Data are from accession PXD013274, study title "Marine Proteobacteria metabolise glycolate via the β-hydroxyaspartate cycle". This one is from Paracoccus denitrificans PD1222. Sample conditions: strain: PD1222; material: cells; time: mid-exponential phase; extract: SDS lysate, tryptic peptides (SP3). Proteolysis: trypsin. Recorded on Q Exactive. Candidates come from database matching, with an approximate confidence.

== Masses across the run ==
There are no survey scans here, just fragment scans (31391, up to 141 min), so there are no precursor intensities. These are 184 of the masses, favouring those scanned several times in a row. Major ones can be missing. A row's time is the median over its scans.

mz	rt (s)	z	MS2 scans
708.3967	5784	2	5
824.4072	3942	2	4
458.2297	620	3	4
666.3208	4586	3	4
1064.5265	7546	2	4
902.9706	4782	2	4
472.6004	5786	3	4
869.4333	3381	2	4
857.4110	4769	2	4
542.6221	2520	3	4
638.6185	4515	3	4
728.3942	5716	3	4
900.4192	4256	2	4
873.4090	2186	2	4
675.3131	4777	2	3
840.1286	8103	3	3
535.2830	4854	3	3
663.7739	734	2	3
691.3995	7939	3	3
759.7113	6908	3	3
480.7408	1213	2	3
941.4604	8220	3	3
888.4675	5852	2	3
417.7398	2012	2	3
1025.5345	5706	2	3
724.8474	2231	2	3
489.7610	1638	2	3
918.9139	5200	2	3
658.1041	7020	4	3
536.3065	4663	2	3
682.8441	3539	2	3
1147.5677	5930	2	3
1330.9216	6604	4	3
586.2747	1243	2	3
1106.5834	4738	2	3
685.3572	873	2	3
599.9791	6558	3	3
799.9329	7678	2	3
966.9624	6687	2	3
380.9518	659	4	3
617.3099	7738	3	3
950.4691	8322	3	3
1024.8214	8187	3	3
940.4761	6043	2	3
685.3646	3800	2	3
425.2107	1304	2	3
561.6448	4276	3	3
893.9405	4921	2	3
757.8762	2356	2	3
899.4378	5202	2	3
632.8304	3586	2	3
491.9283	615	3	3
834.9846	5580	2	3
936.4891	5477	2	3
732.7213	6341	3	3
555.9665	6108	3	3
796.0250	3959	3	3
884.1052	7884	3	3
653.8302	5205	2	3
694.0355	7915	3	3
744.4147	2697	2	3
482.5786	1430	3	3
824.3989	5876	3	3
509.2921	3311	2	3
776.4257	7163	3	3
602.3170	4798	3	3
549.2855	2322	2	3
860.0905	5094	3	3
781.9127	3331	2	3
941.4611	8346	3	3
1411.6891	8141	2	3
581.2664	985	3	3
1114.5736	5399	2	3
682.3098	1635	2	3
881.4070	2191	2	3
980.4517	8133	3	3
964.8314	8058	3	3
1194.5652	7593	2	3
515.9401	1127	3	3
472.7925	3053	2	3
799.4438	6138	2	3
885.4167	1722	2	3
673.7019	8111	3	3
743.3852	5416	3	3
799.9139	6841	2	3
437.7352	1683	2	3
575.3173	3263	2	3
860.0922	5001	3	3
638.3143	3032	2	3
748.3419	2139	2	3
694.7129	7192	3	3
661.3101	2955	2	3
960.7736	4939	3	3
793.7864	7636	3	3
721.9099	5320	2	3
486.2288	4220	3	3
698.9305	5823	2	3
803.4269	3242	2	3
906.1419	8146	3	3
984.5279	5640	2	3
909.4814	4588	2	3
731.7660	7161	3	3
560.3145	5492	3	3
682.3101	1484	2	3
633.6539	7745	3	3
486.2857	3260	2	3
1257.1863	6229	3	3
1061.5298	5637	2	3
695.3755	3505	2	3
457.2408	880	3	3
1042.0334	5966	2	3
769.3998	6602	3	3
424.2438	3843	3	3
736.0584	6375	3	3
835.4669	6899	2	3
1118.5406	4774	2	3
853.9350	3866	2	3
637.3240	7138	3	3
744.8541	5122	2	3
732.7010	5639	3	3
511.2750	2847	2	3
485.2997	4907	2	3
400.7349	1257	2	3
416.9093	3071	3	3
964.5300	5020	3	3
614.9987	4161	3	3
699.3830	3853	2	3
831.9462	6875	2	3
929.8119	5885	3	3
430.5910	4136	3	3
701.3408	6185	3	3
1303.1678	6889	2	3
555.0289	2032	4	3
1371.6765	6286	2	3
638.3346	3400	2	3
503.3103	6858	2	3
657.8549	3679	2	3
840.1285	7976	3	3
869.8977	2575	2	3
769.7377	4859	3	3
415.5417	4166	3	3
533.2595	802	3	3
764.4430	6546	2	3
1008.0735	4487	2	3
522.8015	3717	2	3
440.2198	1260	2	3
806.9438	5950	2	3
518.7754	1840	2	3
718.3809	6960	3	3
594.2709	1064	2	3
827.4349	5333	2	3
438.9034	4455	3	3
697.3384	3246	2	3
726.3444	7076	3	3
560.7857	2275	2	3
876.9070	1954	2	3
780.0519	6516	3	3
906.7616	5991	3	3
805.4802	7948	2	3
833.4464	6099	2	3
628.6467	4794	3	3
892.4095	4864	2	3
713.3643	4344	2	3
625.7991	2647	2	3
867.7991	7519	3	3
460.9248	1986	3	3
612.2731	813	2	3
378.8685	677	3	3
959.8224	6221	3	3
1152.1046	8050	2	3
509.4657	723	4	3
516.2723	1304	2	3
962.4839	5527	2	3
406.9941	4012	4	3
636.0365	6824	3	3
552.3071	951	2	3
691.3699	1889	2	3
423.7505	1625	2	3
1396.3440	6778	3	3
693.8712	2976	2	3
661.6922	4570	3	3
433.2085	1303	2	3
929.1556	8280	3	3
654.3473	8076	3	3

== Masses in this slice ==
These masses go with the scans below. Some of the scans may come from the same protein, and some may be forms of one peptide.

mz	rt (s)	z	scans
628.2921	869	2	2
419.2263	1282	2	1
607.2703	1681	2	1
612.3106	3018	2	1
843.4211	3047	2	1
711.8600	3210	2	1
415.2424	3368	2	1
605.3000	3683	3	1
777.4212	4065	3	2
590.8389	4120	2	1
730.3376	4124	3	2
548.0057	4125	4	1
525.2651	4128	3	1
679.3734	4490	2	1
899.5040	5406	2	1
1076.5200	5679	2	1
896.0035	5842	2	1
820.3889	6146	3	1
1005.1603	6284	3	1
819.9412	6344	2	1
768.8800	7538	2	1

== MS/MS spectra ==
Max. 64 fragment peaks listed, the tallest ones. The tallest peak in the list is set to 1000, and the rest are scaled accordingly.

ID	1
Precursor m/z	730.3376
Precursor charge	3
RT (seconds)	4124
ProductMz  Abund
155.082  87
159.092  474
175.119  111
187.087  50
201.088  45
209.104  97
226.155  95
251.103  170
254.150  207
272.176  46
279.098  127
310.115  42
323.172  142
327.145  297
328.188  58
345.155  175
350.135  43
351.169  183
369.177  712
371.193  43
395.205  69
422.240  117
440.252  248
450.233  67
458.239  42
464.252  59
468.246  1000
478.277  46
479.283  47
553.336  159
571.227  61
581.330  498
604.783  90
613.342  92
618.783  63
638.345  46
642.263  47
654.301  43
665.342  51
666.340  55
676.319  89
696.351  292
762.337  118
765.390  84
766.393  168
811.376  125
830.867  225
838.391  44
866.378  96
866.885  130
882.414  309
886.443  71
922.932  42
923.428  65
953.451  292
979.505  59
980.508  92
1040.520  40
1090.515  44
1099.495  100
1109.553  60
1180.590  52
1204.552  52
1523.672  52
Peptide matches: {"GTWLAHGDFGGHAADGMLGYR": "99%"}
Source protein: TonB-dependent siderophore receptor (Pden_3029, A1B6G8)
Fragment annotation: 159.092 (imm. W); 175.119 (y1); 310.115 (internal-HGD); 327.145 (b3-H2O); 345.155 (b3); 395.205 (y3); 458.239 (b4); 618.783 (b12++); 638.345 (a6); 654.301 (b13++); 666.340 (b6); 676.319 (y13++); 696.351 (y6); 762.337 (y15++); 811.376 (y7); 830.867 (y16++); 838.391 (b8); 866.378 (y17++); 866.885 (y17++ 13C); 882.414 (y8); 922.932 (y18++); 923.428 (y18++ 13C); 953.451 (y9); 1090.515 (y10); 1099.495 (b11); 1204.552 (y12); 1523.672 (y15)

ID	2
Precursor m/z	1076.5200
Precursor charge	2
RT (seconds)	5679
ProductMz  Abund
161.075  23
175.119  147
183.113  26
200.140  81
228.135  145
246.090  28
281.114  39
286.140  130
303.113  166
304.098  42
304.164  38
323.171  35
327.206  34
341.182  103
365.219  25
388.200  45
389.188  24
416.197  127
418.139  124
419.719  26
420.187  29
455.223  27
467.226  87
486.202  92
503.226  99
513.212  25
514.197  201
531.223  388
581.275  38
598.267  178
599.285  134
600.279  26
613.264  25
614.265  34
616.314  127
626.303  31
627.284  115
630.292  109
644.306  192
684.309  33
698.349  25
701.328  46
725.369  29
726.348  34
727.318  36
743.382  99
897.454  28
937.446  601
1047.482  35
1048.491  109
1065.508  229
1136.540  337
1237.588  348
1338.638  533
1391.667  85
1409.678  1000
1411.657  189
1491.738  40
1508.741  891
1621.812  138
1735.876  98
Peptide matches: {"LDGMNIVATTAQPIEMYER": "99%"}
Source protein: TonB-dependent siderophore receptor (Pden_3029, A1B6G8)
Fragment annotation: 175.119 (y1); 200.140 (internal-NI-CO); 228.135 (internal-NI); 246.090 (internal-MN); 286.140 (b3); 303.113 (internal-GMN); 304.098 (internal-DGM); 304.164 (y2); 327.206 (internal-NIV); 416.197 (internal-GMNI); 418.139 (internal-DGMN); 467.226 (y3); 503.226 (a5); 513.212 (b5-H2O); 514.197 (b5-NH3); 531.223 (b5); 598.267 (y4); 616.314 (a6); 626.303 (b6-H2O); 627.284 (b6-NH3); 644.306 (b6); 725.369 (b7-H2O); 726.348 (b7-NH3); 743.382 (b7); 897.454 (b9-H2O); 937.446 (y7); 1065.508 (y8); 1136.540 (y9); 1237.588 (y10); 1338.638 (y11); 1391.667 (y12-H2O); 1409.678 (y12); 1508.741 (y13); 1621.812 (y14); 1735.876 (y15)

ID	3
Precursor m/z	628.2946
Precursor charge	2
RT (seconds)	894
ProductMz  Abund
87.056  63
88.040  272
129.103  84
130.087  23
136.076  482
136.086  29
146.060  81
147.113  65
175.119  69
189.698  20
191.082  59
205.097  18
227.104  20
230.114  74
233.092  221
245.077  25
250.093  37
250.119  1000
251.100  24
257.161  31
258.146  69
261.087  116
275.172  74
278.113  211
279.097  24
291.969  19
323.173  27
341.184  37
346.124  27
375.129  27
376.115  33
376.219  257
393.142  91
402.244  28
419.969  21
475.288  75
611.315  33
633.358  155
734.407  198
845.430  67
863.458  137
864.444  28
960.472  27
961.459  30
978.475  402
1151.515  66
Peptide matches: {"NYDETGTVTQK": "99%"}
Source protein: TonB-dependent siderophore receptor (Pden_3029, A1B6G8)
Fragment annotation: 87.056 (a1); 88.040 (imm. D); 129.103 (y1-H2O); 130.087 (y1-NH3); 136.076 (imm. Y); 147.113 (y1); 230.114 (internal-TQ); 245.077 (internal-DE); 250.119 (a2); 257.161 (y2-H2O); 258.146 (y2-NH3); 261.087 (b2-NH3); 275.172 (y2); 278.113 (b2); 279.097 (internal-YD); 346.124 (internal-DET); 375.129 (b3-H2O); 376.115 (b3-NH3); 376.219 (y3); 393.142 (b3); 475.288 (y4); 633.358 (y6); 734.407 (y7); 845.430 (y8-H2O); 960.472 (y9-H2O); 978.475 (y9)

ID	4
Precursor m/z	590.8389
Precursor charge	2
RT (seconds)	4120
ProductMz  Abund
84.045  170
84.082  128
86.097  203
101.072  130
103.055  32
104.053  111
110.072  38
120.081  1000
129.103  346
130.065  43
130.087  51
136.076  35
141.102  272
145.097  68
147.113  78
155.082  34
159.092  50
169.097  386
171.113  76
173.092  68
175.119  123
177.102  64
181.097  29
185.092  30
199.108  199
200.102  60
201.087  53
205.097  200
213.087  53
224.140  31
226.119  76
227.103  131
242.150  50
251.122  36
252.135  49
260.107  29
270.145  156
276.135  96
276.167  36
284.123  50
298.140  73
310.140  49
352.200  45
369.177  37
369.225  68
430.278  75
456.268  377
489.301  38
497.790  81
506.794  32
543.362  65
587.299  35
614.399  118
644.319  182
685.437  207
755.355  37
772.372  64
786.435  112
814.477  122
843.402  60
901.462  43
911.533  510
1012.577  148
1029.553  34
Peptide matches: {"APTPEAALAAIR": "99%"}
Source protein: tRNA-dihydrouridine synthase (Pden_4131, A1B9K1)
Fragment annotation: 84.045 (imm. E-H2O); 86.097 (imm. L/I); 141.102 (a2); 169.097 (b2); 175.119 (y1); 242.150 (a3); 252.135 (b3-H2O); 270.145 (b3); 298.140 (internal-PEA); 369.177 (internal-PEAA); 430.278 (y4); 456.268 (y9++); 497.790 (y10-H2O++); 506.794 (y10++); 543.362 (y5); 614.399 (y6); 685.437 (y7); 814.477 (y8); 911.533 (y9); 1012.577 (y10)
Probable co-eluting peptide: FGAMFSVKDPAEAGTLK, 3+, precursor 590.31. Ions: 147.113 (y1); 205.097 (b2); 276.135 (b3); 489.301 (y5); 786.435 (y8); 901.462 (y9); 1029.553 (y10)

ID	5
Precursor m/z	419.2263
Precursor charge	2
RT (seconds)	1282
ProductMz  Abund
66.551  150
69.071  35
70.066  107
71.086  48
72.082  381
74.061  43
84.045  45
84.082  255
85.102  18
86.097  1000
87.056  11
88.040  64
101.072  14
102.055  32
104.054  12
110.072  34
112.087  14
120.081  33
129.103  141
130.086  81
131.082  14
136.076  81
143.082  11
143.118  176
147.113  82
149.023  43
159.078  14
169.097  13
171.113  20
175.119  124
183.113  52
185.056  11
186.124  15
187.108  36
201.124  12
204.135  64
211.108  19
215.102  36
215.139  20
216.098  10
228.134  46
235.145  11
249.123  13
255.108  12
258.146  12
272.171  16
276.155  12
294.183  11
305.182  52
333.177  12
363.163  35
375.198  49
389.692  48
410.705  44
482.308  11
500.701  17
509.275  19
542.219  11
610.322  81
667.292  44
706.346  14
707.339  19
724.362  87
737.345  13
Peptide matches: {"INTGFTGK": "99%"}
Source protein: TonB-dependent siderophore receptor (Pden_3029, A1B6G8)
Fragment annotation: 74.061 (imm. T); 84.082 (imm. K-NH3); 86.097 (imm. L/I); 87.056 (imm. N); 120.081 (imm. F); 129.103 (y1-H2O); 130.086 (y1-NH3); 131.082 (internal-TG-CO); 147.113 (y1); 159.078 (internal-TG); 186.124 (y2-H2O); 187.108 (y2-NH3); 204.135 (y2); 211.108 (b2-NH3); 216.098 (internal-NT); 228.134 (b2); 249.123 (internal-FT); 305.182 (y3); 509.275 (y5); 610.322 (y6); 706.346 (y7-H2O); 707.339 (y7-NH3); 724.362 (y7)

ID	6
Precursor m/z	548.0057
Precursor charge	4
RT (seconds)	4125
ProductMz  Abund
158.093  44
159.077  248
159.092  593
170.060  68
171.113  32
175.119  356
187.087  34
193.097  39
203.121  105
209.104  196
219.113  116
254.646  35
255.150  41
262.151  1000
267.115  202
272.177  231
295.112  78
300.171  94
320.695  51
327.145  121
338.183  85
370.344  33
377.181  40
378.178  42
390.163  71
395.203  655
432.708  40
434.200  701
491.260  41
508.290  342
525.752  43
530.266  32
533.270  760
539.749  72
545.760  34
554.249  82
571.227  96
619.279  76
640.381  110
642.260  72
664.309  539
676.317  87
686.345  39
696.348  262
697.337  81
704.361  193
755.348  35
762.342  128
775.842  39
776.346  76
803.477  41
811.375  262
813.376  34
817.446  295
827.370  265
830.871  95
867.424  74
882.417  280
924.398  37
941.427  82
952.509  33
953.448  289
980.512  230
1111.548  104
Same neutral mass as scan 1, at another charge and at about the same time. Shared peaks include scan 1's y3, y6, y7, y8, y9, y13++, y15++ and y16++.
Peptide matches: {"GTWLAHGDFGGHAADGMLGYR": "99%"}
Source protein: TonB-dependent siderophore receptor (Pden_3029, A1B6G8)
Fragment annotation: 158.093 (y1-NH3); 159.077 (b2); 159.092 (imm. W); 175.119 (y1); 254.646 (y4++); 327.145 (b3-H2O); 338.183 (y2); 378.178 (y3-NH3); 395.203 (y3); 432.708 (y8-H2O++); 491.260 (y4-NH3); 508.290 (y4); 545.760 (y10++); 554.249 (y16+++); 676.317 (y13++); 696.348 (y6); 762.342 (y15++); 775.842 (b16++); 811.375 (y7); 830.871 (y16++); 882.417 (y8); 953.448 (y9)
Probable co-eluting peptide: IKEEFGIYMVGDSR, 3+, precursor 548.61. Ions: 262.151 (y2); 377.181 (y3); 434.200 (y4); 533.270 (y5); 664.309 (y6); 704.361 (b6); 817.446 (b7); 827.370 (y7); 980.512 (b8); 1111.548 (b9)

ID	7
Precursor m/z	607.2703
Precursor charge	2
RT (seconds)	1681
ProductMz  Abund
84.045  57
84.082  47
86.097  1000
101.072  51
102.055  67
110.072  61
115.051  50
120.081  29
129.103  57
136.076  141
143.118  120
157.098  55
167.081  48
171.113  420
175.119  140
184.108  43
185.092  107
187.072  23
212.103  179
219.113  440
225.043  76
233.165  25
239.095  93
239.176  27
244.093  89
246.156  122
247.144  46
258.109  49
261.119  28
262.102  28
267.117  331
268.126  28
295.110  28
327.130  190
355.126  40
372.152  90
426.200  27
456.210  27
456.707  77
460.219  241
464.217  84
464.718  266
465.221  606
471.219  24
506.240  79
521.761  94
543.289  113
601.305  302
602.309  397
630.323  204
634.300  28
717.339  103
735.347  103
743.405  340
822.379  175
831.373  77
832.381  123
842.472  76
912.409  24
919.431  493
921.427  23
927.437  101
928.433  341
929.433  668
Peptide matches: {"YMPSTQMEAR": "99%"}
Source protein: TonB-dependent siderophore receptor (Pden_3029, A1B6G8)
Fragment annotation: 84.045 (imm. E-H2O); 101.072 (imm. Q); 102.055 (imm. E); 136.076 (imm. Y); 175.119 (y1); 246.156 (y2); 267.117 (a2); 295.110 (b2); 460.219 (y8++); 506.240 (y4); 634.300 (y5); 717.339 (y6-H2O); 735.347 (y6); 822.379 (y7); 919.431 (y8)

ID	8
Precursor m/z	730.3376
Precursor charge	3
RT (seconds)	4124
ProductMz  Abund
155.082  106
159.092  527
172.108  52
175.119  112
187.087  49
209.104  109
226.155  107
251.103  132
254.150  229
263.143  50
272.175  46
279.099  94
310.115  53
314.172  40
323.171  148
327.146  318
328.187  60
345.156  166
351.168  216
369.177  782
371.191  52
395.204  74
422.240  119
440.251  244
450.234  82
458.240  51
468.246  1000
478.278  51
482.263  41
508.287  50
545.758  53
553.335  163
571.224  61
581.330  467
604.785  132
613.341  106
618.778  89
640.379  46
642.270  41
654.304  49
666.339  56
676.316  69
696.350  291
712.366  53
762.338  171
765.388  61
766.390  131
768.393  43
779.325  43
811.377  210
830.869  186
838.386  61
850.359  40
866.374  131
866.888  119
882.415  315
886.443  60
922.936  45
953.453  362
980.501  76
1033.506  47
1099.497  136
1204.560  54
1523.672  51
Same precursor as scan 1 and at about the same time. The peaks in common include scan 1's y8, y9, y12, y13++, y15, y15++, y16++ and y18++.
Peptide matches: {"GTWLAHGDFGGHAADGMLGYR": "99%"}
Source protein: TonB-dependent siderophore receptor (Pden_3029, A1B6G8)
Fragment annotation: 159.092 (imm. W); 175.119 (y1); 310.115 (internal-HGD); 327.146 (b3-H2O); 345.156 (b3); 395.204 (y3); 458.240 (b4); 508.287 (y4); 545.758 (y10++); 618.778 (b12++); 654.304 (b13++); 666.339 (b6); 676.316 (y13++); 696.350 (y6); 762.338 (y15++); 811.377 (y7); 830.869 (y16++); 838.386 (b8); 882.415 (y8); 922.936 (y18++); 953.453 (y9); 1099.497 (b11); 1204.560 (y12); 1523.672 (y15)

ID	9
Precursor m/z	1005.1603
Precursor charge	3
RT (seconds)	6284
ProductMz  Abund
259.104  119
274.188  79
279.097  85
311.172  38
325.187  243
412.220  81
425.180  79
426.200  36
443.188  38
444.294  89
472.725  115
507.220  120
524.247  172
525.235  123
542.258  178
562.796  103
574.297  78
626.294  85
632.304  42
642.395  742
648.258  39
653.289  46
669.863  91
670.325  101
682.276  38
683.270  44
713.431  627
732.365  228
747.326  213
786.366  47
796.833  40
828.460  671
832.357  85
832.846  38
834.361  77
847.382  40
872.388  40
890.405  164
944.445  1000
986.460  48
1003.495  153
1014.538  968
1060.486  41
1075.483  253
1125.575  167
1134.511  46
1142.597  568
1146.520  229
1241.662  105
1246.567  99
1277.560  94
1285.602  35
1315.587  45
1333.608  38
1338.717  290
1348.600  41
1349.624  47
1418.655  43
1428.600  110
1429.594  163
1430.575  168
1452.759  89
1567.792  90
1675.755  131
Peptide matches: {"SGNPSVQGYLGDASIDNPVQWDAPTGLVR": "99%"}
Source protein: TonB-dependent siderophore receptor (Pden_3029, A1B6G8)
Fragment annotation: 259.104 (b3); 274.188 (y2); 311.172 (internal-NPV); 325.187 (internal-PVQ); 412.220 (internal-PSVQ); 425.180 (b5-H2O); 426.200 (internal-DNPV); 443.188 (b5); 444.294 (y4); 524.247 (b6-H2O); 525.235 (b6-NH3); 542.258 (b6); 562.796 (y10-H2O++); 626.294 (internal-PVQWD); 632.304 (internal-PSVQGY); 642.395 (y6); 653.289 (b7-NH3); 669.863 (y12++); 713.431 (y7); 828.460 (y8); 872.388 (b9-H2O); 890.405 (b9); 986.460 (b10-NH3); 1003.495 (b10); 1014.538 (y9); 1125.575 (y10-NH3); 1142.597 (y10); 1241.662 (y11); 1246.567 (b13); 1315.587 (b14-H2O); 1333.608 (b14); 1338.717 (y12); 1452.759 (y13); 1567.792 (y14); 1675.755 (b17)
Probable co-eluting peptide: GPWC(+57.02)FVSGTTGYDYAAMAMPDSAAEQAR, 3+, precursor 1004.10. Ions: 574.297 (y5); 648.258 (b5); 732.365 (y7); 747.326 (b6); 834.361 (b7); 944.445 (y9); 1075.483 (y10); 1146.520 (y11); 1277.560 (y12); 1348.600 (y13); 1428.600 (b13)

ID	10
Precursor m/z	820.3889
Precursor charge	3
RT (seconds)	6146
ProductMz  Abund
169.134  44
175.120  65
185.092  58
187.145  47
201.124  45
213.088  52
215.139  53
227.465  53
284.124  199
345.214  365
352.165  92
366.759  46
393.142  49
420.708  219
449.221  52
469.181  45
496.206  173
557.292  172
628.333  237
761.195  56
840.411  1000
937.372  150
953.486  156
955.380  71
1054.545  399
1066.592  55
Peptide matches: {"FGFPGSFSYDNSVTLPDAPDPTK": "90%"}
Source protein: TonB-dependent siderophore receptor (Pden_3029, A1B6G8)
Fragment annotation: 185.092 (internal-PD-CO); 187.145 (internal-TL-CO); 201.124 (internal-VT); 213.088 (internal-PD); 215.139 (internal-TL); 284.124 (internal-PDA); 345.214 (y3); 352.165 (b3); 393.142 (internal-YDN); 420.708 (y8++); 449.221 (b4); 496.206 (internal-PDAPD); 557.292 (y5); 628.333 (y6); 840.411 (y8); 953.486 (y9); 1054.545 (y10)

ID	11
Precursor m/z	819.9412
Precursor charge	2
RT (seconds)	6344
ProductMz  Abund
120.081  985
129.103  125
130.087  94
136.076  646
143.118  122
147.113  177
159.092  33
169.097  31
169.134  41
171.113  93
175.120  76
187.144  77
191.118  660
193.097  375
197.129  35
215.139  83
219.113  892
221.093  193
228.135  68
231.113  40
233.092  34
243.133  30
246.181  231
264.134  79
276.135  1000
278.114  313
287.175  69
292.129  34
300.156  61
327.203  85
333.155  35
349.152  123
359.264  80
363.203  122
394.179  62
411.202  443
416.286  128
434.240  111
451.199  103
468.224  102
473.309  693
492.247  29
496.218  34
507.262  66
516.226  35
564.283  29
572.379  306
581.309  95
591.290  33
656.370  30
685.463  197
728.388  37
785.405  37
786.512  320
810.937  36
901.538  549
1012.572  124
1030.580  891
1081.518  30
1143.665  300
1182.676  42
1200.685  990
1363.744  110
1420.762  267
Peptide matches: {"FAGYGLEDTLVGGLVK": "99%"}
Source protein: TonB-dependent siderophore receptor (Pden_3029, A1B6G8)
Fragment annotation: 120.081 (imm. F); 129.103 (y1-H2O); 130.087 (y1-NH3); 136.076 (imm. Y); 143.118 (internal-GL-CO); 147.113 (y1); 171.113 (internal-GL); 187.144 (internal-TL-CO); 191.118 (a2); 193.097 (internal-GY-CO); 197.129 (internal-TL-H2O); 215.139 (internal-TL); 219.113 (b2); 221.093 (internal-GY); 228.135 (internal-GGL); 243.133 (internal-LE); 246.181 (y2); 276.135 (b3); 278.114 (internal-GYG); 292.129 (internal-AGY); 300.156 (internal-GLE); 327.203 (internal-LVGG); 349.152 (internal-AGYG); 359.264 (y3); 416.286 (y4); 468.224 (a5); 473.309 (y5); 496.218 (b5); 572.379 (y6); 591.290 (b6-H2O); 685.463 (y7); 786.512 (y8); 810.937 (precursor-H2O++); 901.538 (y9); 1012.572 (y10-H2O); 1030.580 (y10); 1143.665 (y11); 1182.676 (y12-H2O); 1200.685 (y12); 1363.744 (y13); 1420.762 (y14)

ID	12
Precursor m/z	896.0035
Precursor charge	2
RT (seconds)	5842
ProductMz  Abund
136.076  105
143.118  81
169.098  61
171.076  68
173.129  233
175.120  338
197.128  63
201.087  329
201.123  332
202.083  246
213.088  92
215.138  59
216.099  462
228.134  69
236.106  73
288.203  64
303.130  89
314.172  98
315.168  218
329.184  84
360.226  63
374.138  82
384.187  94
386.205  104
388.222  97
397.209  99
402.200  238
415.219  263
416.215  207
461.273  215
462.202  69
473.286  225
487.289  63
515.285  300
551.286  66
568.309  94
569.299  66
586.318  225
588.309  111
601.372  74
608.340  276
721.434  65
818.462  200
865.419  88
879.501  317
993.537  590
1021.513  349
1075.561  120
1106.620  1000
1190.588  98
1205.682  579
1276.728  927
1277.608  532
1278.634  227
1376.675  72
Peptide matches: {"VTSNIAVLNGTLFTGGVK": "99%"}
Source protein: TonB-dependent siderophore receptor (Pden_3029, A1B6G8)
Fragment annotation: 173.129 (a2); 197.128 (internal-TL-H2O); 201.123 (b2); 202.083 (internal-SN); 215.138 (internal-TL); 216.099 (internal-TGG); 228.134 (internal-NI); 303.130 (internal-TSN); 315.168 (internal-SNI); 360.226 (y4); 384.187 (b4-H2O); 386.205 (internal-SNIA); 402.200 (b4); 416.215 (internal-TSNI); 461.273 (y5); 487.289 (a5); 515.285 (b5); 568.309 (b6-H2O); 569.299 (b6-NH3); 586.318 (b6); 608.340 (y6); 721.434 (y7); 879.501 (y9); 993.537 (y10); 1106.620 (y11); 1205.682 (y12); 1276.728 (y13)

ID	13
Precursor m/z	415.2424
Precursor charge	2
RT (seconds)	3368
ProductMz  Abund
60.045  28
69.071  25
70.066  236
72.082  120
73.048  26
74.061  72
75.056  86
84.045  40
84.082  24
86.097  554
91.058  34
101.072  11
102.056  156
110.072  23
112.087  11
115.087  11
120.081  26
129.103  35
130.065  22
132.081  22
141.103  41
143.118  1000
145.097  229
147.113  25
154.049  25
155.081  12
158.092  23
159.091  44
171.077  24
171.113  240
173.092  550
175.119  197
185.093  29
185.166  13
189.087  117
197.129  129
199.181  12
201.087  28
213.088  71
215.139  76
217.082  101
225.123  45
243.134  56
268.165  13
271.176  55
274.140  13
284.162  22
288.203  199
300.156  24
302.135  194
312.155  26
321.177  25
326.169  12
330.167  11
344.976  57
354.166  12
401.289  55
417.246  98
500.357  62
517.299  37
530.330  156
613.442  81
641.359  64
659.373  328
Peptide matches: {"GIELELR": "70%", "VAEEILR": "5%"}
Source protein: TonB-dependent siderophore receptor (Pden_3029, A1B6G8), if the peptide is right
Fragment annotation for the leading candidate: 84.045 (imm. E-H2O); 86.097 (imm. L/I); 102.056 (imm. E); 112.087 (imm. R-NH3); 143.118 (a2); 158.092 (y1-NH3); 171.113 (b2); 175.119 (y1); 215.139 (internal-IE-CO); 225.123 (internal-IE-H2O); 243.134 (internal-IE); 271.176 (y2-NH3); 288.203 (y2); 300.156 (b3); 417.246 (y3); 530.330 (y4); 641.359 (y5-H2O); 659.373 (y5)

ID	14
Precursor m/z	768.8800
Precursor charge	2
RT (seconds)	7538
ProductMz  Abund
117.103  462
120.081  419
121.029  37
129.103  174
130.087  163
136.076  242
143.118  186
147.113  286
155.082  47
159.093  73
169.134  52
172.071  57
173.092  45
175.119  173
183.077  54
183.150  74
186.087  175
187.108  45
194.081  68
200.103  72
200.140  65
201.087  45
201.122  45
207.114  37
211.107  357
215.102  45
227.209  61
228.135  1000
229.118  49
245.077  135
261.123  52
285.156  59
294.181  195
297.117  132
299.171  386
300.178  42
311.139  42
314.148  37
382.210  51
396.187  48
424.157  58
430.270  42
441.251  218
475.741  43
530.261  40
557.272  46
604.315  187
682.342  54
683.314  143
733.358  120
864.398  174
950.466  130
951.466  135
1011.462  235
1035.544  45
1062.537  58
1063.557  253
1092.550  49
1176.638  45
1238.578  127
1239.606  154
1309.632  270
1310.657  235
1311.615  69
Peptide matches: {"VQANLFMEYFFK": "99%"}
Source protein: TonB-dependent siderophore receptor (Pden_3029, A1B6G8)
Fragment annotation: 120.081 (imm. F); 129.103 (y1-H2O); 130.087 (y1-NH3); 136.076 (imm. Y); 147.113 (y1); 186.087 (internal-AN); 200.103 (internal-QA); 200.140 (a2); 211.107 (b2-NH3); 228.135 (b2); 294.181 (y2); 299.171 (b3); 311.139 (internal-YF); 314.148 (internal-QAN); 396.187 (b4-NH3); 424.157 (internal-MEY); 441.251 (y3); 604.315 (y4); 733.358 (y5); 864.398 (y6); 1011.462 (y7); 1309.632 (y10)

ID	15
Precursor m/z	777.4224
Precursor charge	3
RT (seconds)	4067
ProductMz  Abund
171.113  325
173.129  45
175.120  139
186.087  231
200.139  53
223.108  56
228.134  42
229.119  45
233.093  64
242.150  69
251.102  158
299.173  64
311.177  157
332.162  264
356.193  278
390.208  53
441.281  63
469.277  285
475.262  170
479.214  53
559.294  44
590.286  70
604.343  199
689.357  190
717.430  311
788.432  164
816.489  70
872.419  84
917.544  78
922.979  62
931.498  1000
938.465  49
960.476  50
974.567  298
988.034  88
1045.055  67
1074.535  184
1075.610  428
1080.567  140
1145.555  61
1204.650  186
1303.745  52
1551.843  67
Peptide matches: {"AVANLPGRPPLVANGDVVDAASAR": "99%"}
Source protein: tRNA-dihydrouridine synthase (Pden_4131, A1B9K1)
Fragment annotation: 171.113 (b2); 175.120 (y1); 186.087 (internal-AN); 200.139 (internal-NL-CO); 228.134 (internal-NL); 242.150 (b3); 299.173 (internal-ANL); 356.193 (b4); 441.281 (a5); 469.277 (b5); 475.262 (y5); 590.286 (y6); 689.357 (y7); 788.432 (y8); 922.979 (y19-NH3++); 931.498 (y19++); 960.476 (y10); 988.034 (y20++); 1045.055 (y21++); 1145.555 (y12)

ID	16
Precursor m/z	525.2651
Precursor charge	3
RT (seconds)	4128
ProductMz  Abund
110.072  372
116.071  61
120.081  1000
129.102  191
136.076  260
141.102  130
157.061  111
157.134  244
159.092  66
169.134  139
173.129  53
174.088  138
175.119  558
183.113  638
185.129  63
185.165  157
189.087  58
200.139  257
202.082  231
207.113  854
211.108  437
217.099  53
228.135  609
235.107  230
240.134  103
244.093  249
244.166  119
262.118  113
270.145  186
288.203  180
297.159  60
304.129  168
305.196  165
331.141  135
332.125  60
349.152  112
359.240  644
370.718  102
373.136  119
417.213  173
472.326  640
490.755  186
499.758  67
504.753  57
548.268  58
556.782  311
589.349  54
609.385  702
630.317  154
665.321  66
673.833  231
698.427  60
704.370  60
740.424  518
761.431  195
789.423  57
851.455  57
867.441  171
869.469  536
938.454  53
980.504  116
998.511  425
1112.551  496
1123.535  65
Peptide matches: {"LNSFNEEMHLALR": "99%"}
Source protein: Enoyl-CoA hydratase / short chain enoyl-CoA hydratase (Pden_4799, A1BBG6)
Fragment annotation: 110.072 (imm. H); 120.081 (imm. F); 157.134 (internal-LA-CO); 174.088 (internal-NS-CO); 175.119 (y1); 185.129 (internal-LA); 200.139 (a2); 202.082 (internal-NS); 207.113 (internal-SF-CO); 211.108 (b2-NH3); 217.099 (internal-SF-H2O); 228.135 (b2); 235.107 (internal-SF); 244.093 (internal-NE); 262.118 (internal-FN); 288.203 (y2); 297.159 (b3-H2O); 305.196 (y5++); 331.141 (internal-NSF-H2O); 349.152 (internal-NSF); 359.240 (y3); 370.718 (y6++); 373.136 (internal-NEE); 472.326 (y4); 490.755 (y8-H2O++); 499.758 (y8++); 548.268 (y9-NH3++); 556.782 (y9++); 609.385 (y5); 630.317 (y10++); 665.321 (y11-NH3++); 673.833 (y11++); 740.424 (y6); 851.455 (y7-H2O); 869.469 (y7); 980.504 (y8-H2O); 998.511 (y8); 1112.551 (y9)

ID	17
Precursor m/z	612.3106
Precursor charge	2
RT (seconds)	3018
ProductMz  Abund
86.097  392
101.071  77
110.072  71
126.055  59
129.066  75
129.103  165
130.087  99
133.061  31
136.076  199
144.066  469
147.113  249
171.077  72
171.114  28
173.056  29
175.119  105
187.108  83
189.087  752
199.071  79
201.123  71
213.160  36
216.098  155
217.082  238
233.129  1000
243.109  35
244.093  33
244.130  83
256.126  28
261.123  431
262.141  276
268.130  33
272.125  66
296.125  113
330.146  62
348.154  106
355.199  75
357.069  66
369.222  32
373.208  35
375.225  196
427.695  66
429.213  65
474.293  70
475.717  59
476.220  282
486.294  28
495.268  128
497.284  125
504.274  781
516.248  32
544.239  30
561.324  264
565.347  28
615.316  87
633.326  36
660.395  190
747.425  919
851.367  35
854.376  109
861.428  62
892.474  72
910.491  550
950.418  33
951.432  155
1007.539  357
Peptide matches: {"DTPYSVSVIDK": "99%"}
Source protein: TonB-dependent siderophore receptor (Pden_3029, A1B6G8)
Fragment annotation: 86.097 (imm. L/I); 129.103 (y1-H2O); 130.087 (y1-NH3); 136.076 (imm. Y); 147.113 (y1); 187.108 (internal-SV); 189.087 (a2); 199.071 (b2-H2O); 213.160 (internal-VI); 217.082 (b2); 233.129 (internal-PY-CO); 244.130 (y2-H2O); 261.123 (internal-PY); 262.141 (y2); 296.125 (b3-H2O); 330.146 (internal-PYS-H2O); 348.154 (internal-PYS); 373.208 (internal-SVSV); 375.225 (y3); 474.293 (y4); 495.268 (y9-H2O++); 504.274 (y9++); 561.324 (y5); 633.326 (internal-PYSVSV); 660.395 (y6); 747.425 (y7); 892.474 (y8-H2O); 910.491 (y8); 1007.539 (y9)

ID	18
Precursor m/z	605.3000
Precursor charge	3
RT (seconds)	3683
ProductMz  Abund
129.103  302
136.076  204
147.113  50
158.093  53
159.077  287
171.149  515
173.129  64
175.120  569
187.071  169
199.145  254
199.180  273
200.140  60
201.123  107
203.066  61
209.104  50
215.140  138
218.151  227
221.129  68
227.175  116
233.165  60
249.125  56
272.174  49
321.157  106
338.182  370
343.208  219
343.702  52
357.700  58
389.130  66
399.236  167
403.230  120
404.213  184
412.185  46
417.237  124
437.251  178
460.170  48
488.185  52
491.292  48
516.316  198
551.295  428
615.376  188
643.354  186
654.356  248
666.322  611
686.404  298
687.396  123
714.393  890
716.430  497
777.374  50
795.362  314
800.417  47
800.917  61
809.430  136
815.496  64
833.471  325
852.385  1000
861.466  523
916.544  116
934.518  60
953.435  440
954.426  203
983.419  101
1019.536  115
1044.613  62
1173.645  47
Peptide matches: {"IERPFAFTGEDNVYR": "99%"}
Source protein: TonB-dependent siderophore receptor (Pden_3029, A1B6G8)
Fragment annotation: 136.076 (imm. Y); 158.093 (y1-NH3); 159.077 (internal-TG); 175.120 (y1); 187.071 (internal-GE); 215.140 (a2); 221.129 (internal-FT-CO); 249.125 (internal-FT); 321.157 (y2-NH3); 338.182 (y2); 357.700 (b6++); 399.236 (b3); 437.251 (y3); 551.295 (y4); 643.354 (b5); 666.322 (y5); 686.404 (a6); 714.393 (b6); 777.374 (y13-H2O++); 795.362 (y6); 833.471 (a7); 852.385 (y7); 861.466 (b7); 953.435 (y8); 1019.536 (b9)
Probable co-eluting peptide: VVSDKNEQTVTVLVER, 3+, precursor 606.00. Ions: 199.145 (b2); 403.230 (y3); 516.316 (y4); 716.430 (y6); 815.496 (y7); 916.544 (y8); 1044.613 (y9); 1173.645 (y10)

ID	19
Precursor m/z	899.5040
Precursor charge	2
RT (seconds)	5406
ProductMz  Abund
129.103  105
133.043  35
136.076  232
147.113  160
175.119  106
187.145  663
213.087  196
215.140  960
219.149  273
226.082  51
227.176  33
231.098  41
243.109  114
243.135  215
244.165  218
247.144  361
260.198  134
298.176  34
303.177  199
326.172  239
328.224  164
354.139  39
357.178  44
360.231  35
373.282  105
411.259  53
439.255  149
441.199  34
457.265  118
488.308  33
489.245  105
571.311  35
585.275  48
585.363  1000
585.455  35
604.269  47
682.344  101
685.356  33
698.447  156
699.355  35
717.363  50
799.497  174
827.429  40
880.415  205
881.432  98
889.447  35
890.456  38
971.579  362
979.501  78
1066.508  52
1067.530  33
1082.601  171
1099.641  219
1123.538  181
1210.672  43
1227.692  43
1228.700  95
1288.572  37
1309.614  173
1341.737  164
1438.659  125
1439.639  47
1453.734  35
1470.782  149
Peptide matches: {"TLIENQQATTLPDLLK": "99%"}
Source protein: TonB-dependent siderophore receptor (Pden_3029, A1B6G8)
Fragment annotation: 129.103 (y1-H2O); 147.113 (y1); 187.145 (a2); 213.087 (internal-PD); 215.140 (b2); 227.176 (internal-LI); 243.109 (internal-NQ); 243.135 (internal-IE); 260.198 (y2); 326.172 (internal-LPD); 328.224 (b3); 357.178 (internal-IEN); 373.282 (y3); 439.255 (b4-H2O); 457.265 (b4); 488.308 (y4); 571.311 (b5); 585.363 (y5); 682.344 (b6-NH3); 698.447 (y6); 799.497 (y7); 827.429 (b7); 881.432 (b8-NH3); 971.579 (y9); 1099.641 (y10); 1210.672 (y11-NH3); 1227.692 (y11); 1341.737 (y12); 1470.782 (y13)

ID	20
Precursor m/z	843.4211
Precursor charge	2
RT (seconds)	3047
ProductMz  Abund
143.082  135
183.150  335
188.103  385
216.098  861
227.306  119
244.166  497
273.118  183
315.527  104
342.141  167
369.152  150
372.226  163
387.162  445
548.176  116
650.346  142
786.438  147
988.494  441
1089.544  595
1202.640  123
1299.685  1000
Peptide matches: {"NTGNPLTSDTDVVGAPK": "99%"}
Source protein: TonB-dependent siderophore receptor (Pden_3029, A1B6G8)
Fragment annotation: 188.103 (a2); 216.098 (b2); 244.166 (y2); 273.118 (b3); 369.152 (b4-H2O); 372.226 (y4); 387.162 (b4); 650.346 (y13++); 786.438 (y8); 988.494 (y10); 1089.544 (y11); 1202.640 (y12); 1299.685 (y13)

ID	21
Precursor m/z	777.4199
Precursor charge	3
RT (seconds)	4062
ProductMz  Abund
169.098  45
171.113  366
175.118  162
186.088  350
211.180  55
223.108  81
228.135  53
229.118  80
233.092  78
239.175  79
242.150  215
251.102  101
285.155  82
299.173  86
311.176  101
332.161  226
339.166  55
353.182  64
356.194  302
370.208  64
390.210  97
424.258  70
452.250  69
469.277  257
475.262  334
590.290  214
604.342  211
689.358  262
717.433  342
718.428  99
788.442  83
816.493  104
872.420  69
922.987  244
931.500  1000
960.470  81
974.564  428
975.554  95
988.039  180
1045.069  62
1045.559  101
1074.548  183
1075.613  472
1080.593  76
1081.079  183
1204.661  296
The same precursor as scan 15 and at about the same time. Shared peaks include that scan's y1, y5, y6, y7, y10, y19++, y20++ and y21++.
Peptide matches: {"AVANLPGRPPLVANGDVVDAASAR": "90%"}
Source protein: tRNA-dihydrouridine synthase (Pden_4131, A1B9K1)
Fragment annotation: 171.113 (b2); 175.118 (y1); 186.088 (internal-AN); 228.135 (internal-NL); 242.150 (b3); 285.155 (internal-VAN); 299.173 (internal-ANL); 339.166 (b4-NH3); 356.194 (b4); 452.250 (b5-NH3); 469.277 (b5); 475.262 (y5); 590.290 (y6); 689.358 (y7); 922.987 (y19-NH3++); 931.500 (y19++); 960.470 (y10); 988.039 (y20++); 1045.069 (y21++); 1080.593 (y22++)

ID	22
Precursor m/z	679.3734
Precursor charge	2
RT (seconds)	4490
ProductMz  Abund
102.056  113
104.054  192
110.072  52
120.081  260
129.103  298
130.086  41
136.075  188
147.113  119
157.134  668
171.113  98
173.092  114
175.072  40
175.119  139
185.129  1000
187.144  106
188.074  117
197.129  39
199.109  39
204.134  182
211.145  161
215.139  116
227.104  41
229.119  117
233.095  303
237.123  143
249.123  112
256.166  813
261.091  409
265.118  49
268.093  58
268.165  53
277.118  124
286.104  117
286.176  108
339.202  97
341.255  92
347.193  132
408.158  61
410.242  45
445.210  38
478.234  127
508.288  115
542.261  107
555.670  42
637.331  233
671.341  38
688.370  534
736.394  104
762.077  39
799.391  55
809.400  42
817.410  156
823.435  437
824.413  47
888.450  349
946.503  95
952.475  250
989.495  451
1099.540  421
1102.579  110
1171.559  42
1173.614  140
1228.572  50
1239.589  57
Peptide matches: {"ALALTAEPLMAEK": "99%"}
Source protein: Enoyl-CoA hydratase / short chain enoyl-CoA hydratase (Pden_4799, A1BBG6)
Fragment annotation: 102.056 (imm. E); 104.054 (imm. M); 129.103 (y1-H2O); 130.086 (y1-NH3); 147.113 (y1); 157.134 (a2); 173.092 (internal-TA); 185.129 (b2); 187.144 (internal-LT-CO); 197.129 (internal-LT-H2O); 199.109 (internal-EP-CO); 211.145 (internal-PL); 215.139 (internal-LT); 227.104 (internal-EP); 256.166 (b3); 268.165 (internal-ALT-H2O); 286.176 (internal-ALT); 347.193 (y3); 445.210 (internal-LMAE); 478.234 (y4); 542.261 (internal-PLMAE); 671.341 (y6-NH3); 688.370 (y6); 817.410 (y7); 888.450 (y8); 989.495 (y9); 1102.579 (y10); 1173.614 (y11)
Probable co-eluting peptide: MEFESVEAYVR, 2+, precursor 680.31. Ions: 175.119 (y1); 261.091 (b2); 408.158 (b3); 508.288 (y4); 637.331 (y5); 736.394 (y6); 823.435 (y7); 952.475 (y8); 1099.540 (y9)

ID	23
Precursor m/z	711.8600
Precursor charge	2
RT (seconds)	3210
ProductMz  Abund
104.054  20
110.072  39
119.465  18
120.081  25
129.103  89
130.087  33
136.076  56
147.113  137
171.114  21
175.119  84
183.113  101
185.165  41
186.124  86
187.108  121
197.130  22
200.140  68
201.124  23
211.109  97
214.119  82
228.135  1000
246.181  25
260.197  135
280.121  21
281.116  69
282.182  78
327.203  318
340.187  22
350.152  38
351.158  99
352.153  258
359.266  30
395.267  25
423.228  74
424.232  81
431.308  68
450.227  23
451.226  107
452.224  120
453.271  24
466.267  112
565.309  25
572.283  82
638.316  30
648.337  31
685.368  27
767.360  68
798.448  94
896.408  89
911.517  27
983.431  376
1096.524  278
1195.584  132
Peptide matches: {"INVLSEEGDGYVK": "99%"}
Source protein: TonB-dependent siderophore receptor (Pden_3029, A1B6G8)
Fragment annotation: 129.103 (y1-H2O); 130.087 (y1-NH3); 136.076 (imm. Y); 147.113 (y1); 183.113 (internal-LS-H2O); 186.124 (internal-NV-CO); 200.140 (a2); 201.124 (internal-LS); 211.109 (b2-NH3); 214.119 (internal-NV); 228.135 (b2); 246.181 (y2); 327.203 (b3); 466.267 (y4); 638.316 (y6); 767.360 (y7); 896.408 (y8); 983.431 (y9); 1096.524 (y10); 1195.584 (y11)

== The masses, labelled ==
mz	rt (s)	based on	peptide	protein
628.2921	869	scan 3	NYDETGTVTQK	TonB-dependent siderophore receptor (A1B6G8)
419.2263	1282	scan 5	INTGFTGK	TonB-dependent siderophore receptor (A1B6G8)
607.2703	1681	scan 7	YMPSTQMEAR	TonB-dependent siderophore receptor (A1B6G8)
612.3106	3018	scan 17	DTPYSVSVIDK	TonB-dependent siderophore receptor (A1B6G8)
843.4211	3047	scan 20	NTGNPLTSDTDVVGAPK	TonB-dependent siderophore receptor (A1B6G8)
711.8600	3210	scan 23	INVLSEEGDGYVK	TonB-dependent siderophore receptor (A1B6G8)
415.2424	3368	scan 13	GIELELR (uncertain)	TonB-dependent siderophore receptor (A1B6G8), if the peptide is right
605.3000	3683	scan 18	IERPFAFTGEDNVYR	TonB-dependent siderophore receptor (A1B6G8)
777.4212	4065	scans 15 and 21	AVANLPGRPPLVANGDVVDAASAR	tRNA-dihydrouridine synthase (A1B9K1)
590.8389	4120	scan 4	APTPEAALAAIR	tRNA-dihydrouridine synthase (A1B9K1)
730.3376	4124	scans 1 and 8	GTWLAHGDFGGHAADGMLGYR	TonB-dependent siderophore receptor (A1B6G8)
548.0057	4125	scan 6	GTWLAHGDFGGHAADGMLGYR	TonB-dependent siderophore receptor (A1B6G8)
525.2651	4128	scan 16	LNSFNEEMHLALR	Enoyl-CoA hydratase / short chain enoyl-CoA hydratase (A1BBG6)
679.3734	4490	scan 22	ALALTAEPLMAEK	Enoyl-CoA hydratase / short chain enoyl-CoA hydratase (A1BBG6)
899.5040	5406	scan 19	TLIENQQATTLPDLLK	TonB-dependent siderophore receptor (A1B6G8)
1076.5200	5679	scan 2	LDGMNIVATTAQPIEMYER	TonB-dependent siderophore receptor (A1B6G8)
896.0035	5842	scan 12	VTSNIAVLNGTLFTGGVK	TonB-dependent siderophore receptor (A1B6G8)
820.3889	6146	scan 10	FGFPGSFSYDNSVTLPDAPDPTK	TonB-dependent siderophore receptor (A1B6G8)
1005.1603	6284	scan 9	SGNPSVQGYLGDASIDNPVQWDAPTGLVR	TonB-dependent siderophore receptor (A1B6G8)
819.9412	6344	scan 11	FAGYGLEDTLVGGLVK	TonB-dependent siderophore receptor (A1B6G8)
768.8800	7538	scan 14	VQANLFMEYFFK	TonB-dependent siderophore receptor (A1B6G8)

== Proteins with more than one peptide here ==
- Scans 1, 2, 3, 5, 6, 7, 8, 9, 10, 11, 12, 14, 17, 18, 19, 20 and 23: 15 peptides of TonB-dependent siderophore receptor (Pden_3029, A1B6G8). These scans cover residues 67-103, 126-144, 180-221, 256-278, 285-300, 350-367, 386-414, 456-466, 541-555 and 592-620 of its 718 residues. Scan 13 may belong here too.
- Scans 4, 15 and 21: 2 peptides of tRNA-dihydrouridine synthase (Pden_4131, A1B9K1). These scans cover residues 199-222 and 313-324 of its 349 residues.
- Scans 16 and 22: 2 peptides of Enoyl-CoA hydratase / short chain enoyl-CoA hydratase (Pden_4799, A1BBG6). These scans cover residues 24-36 and 162-174 of its 262 residues.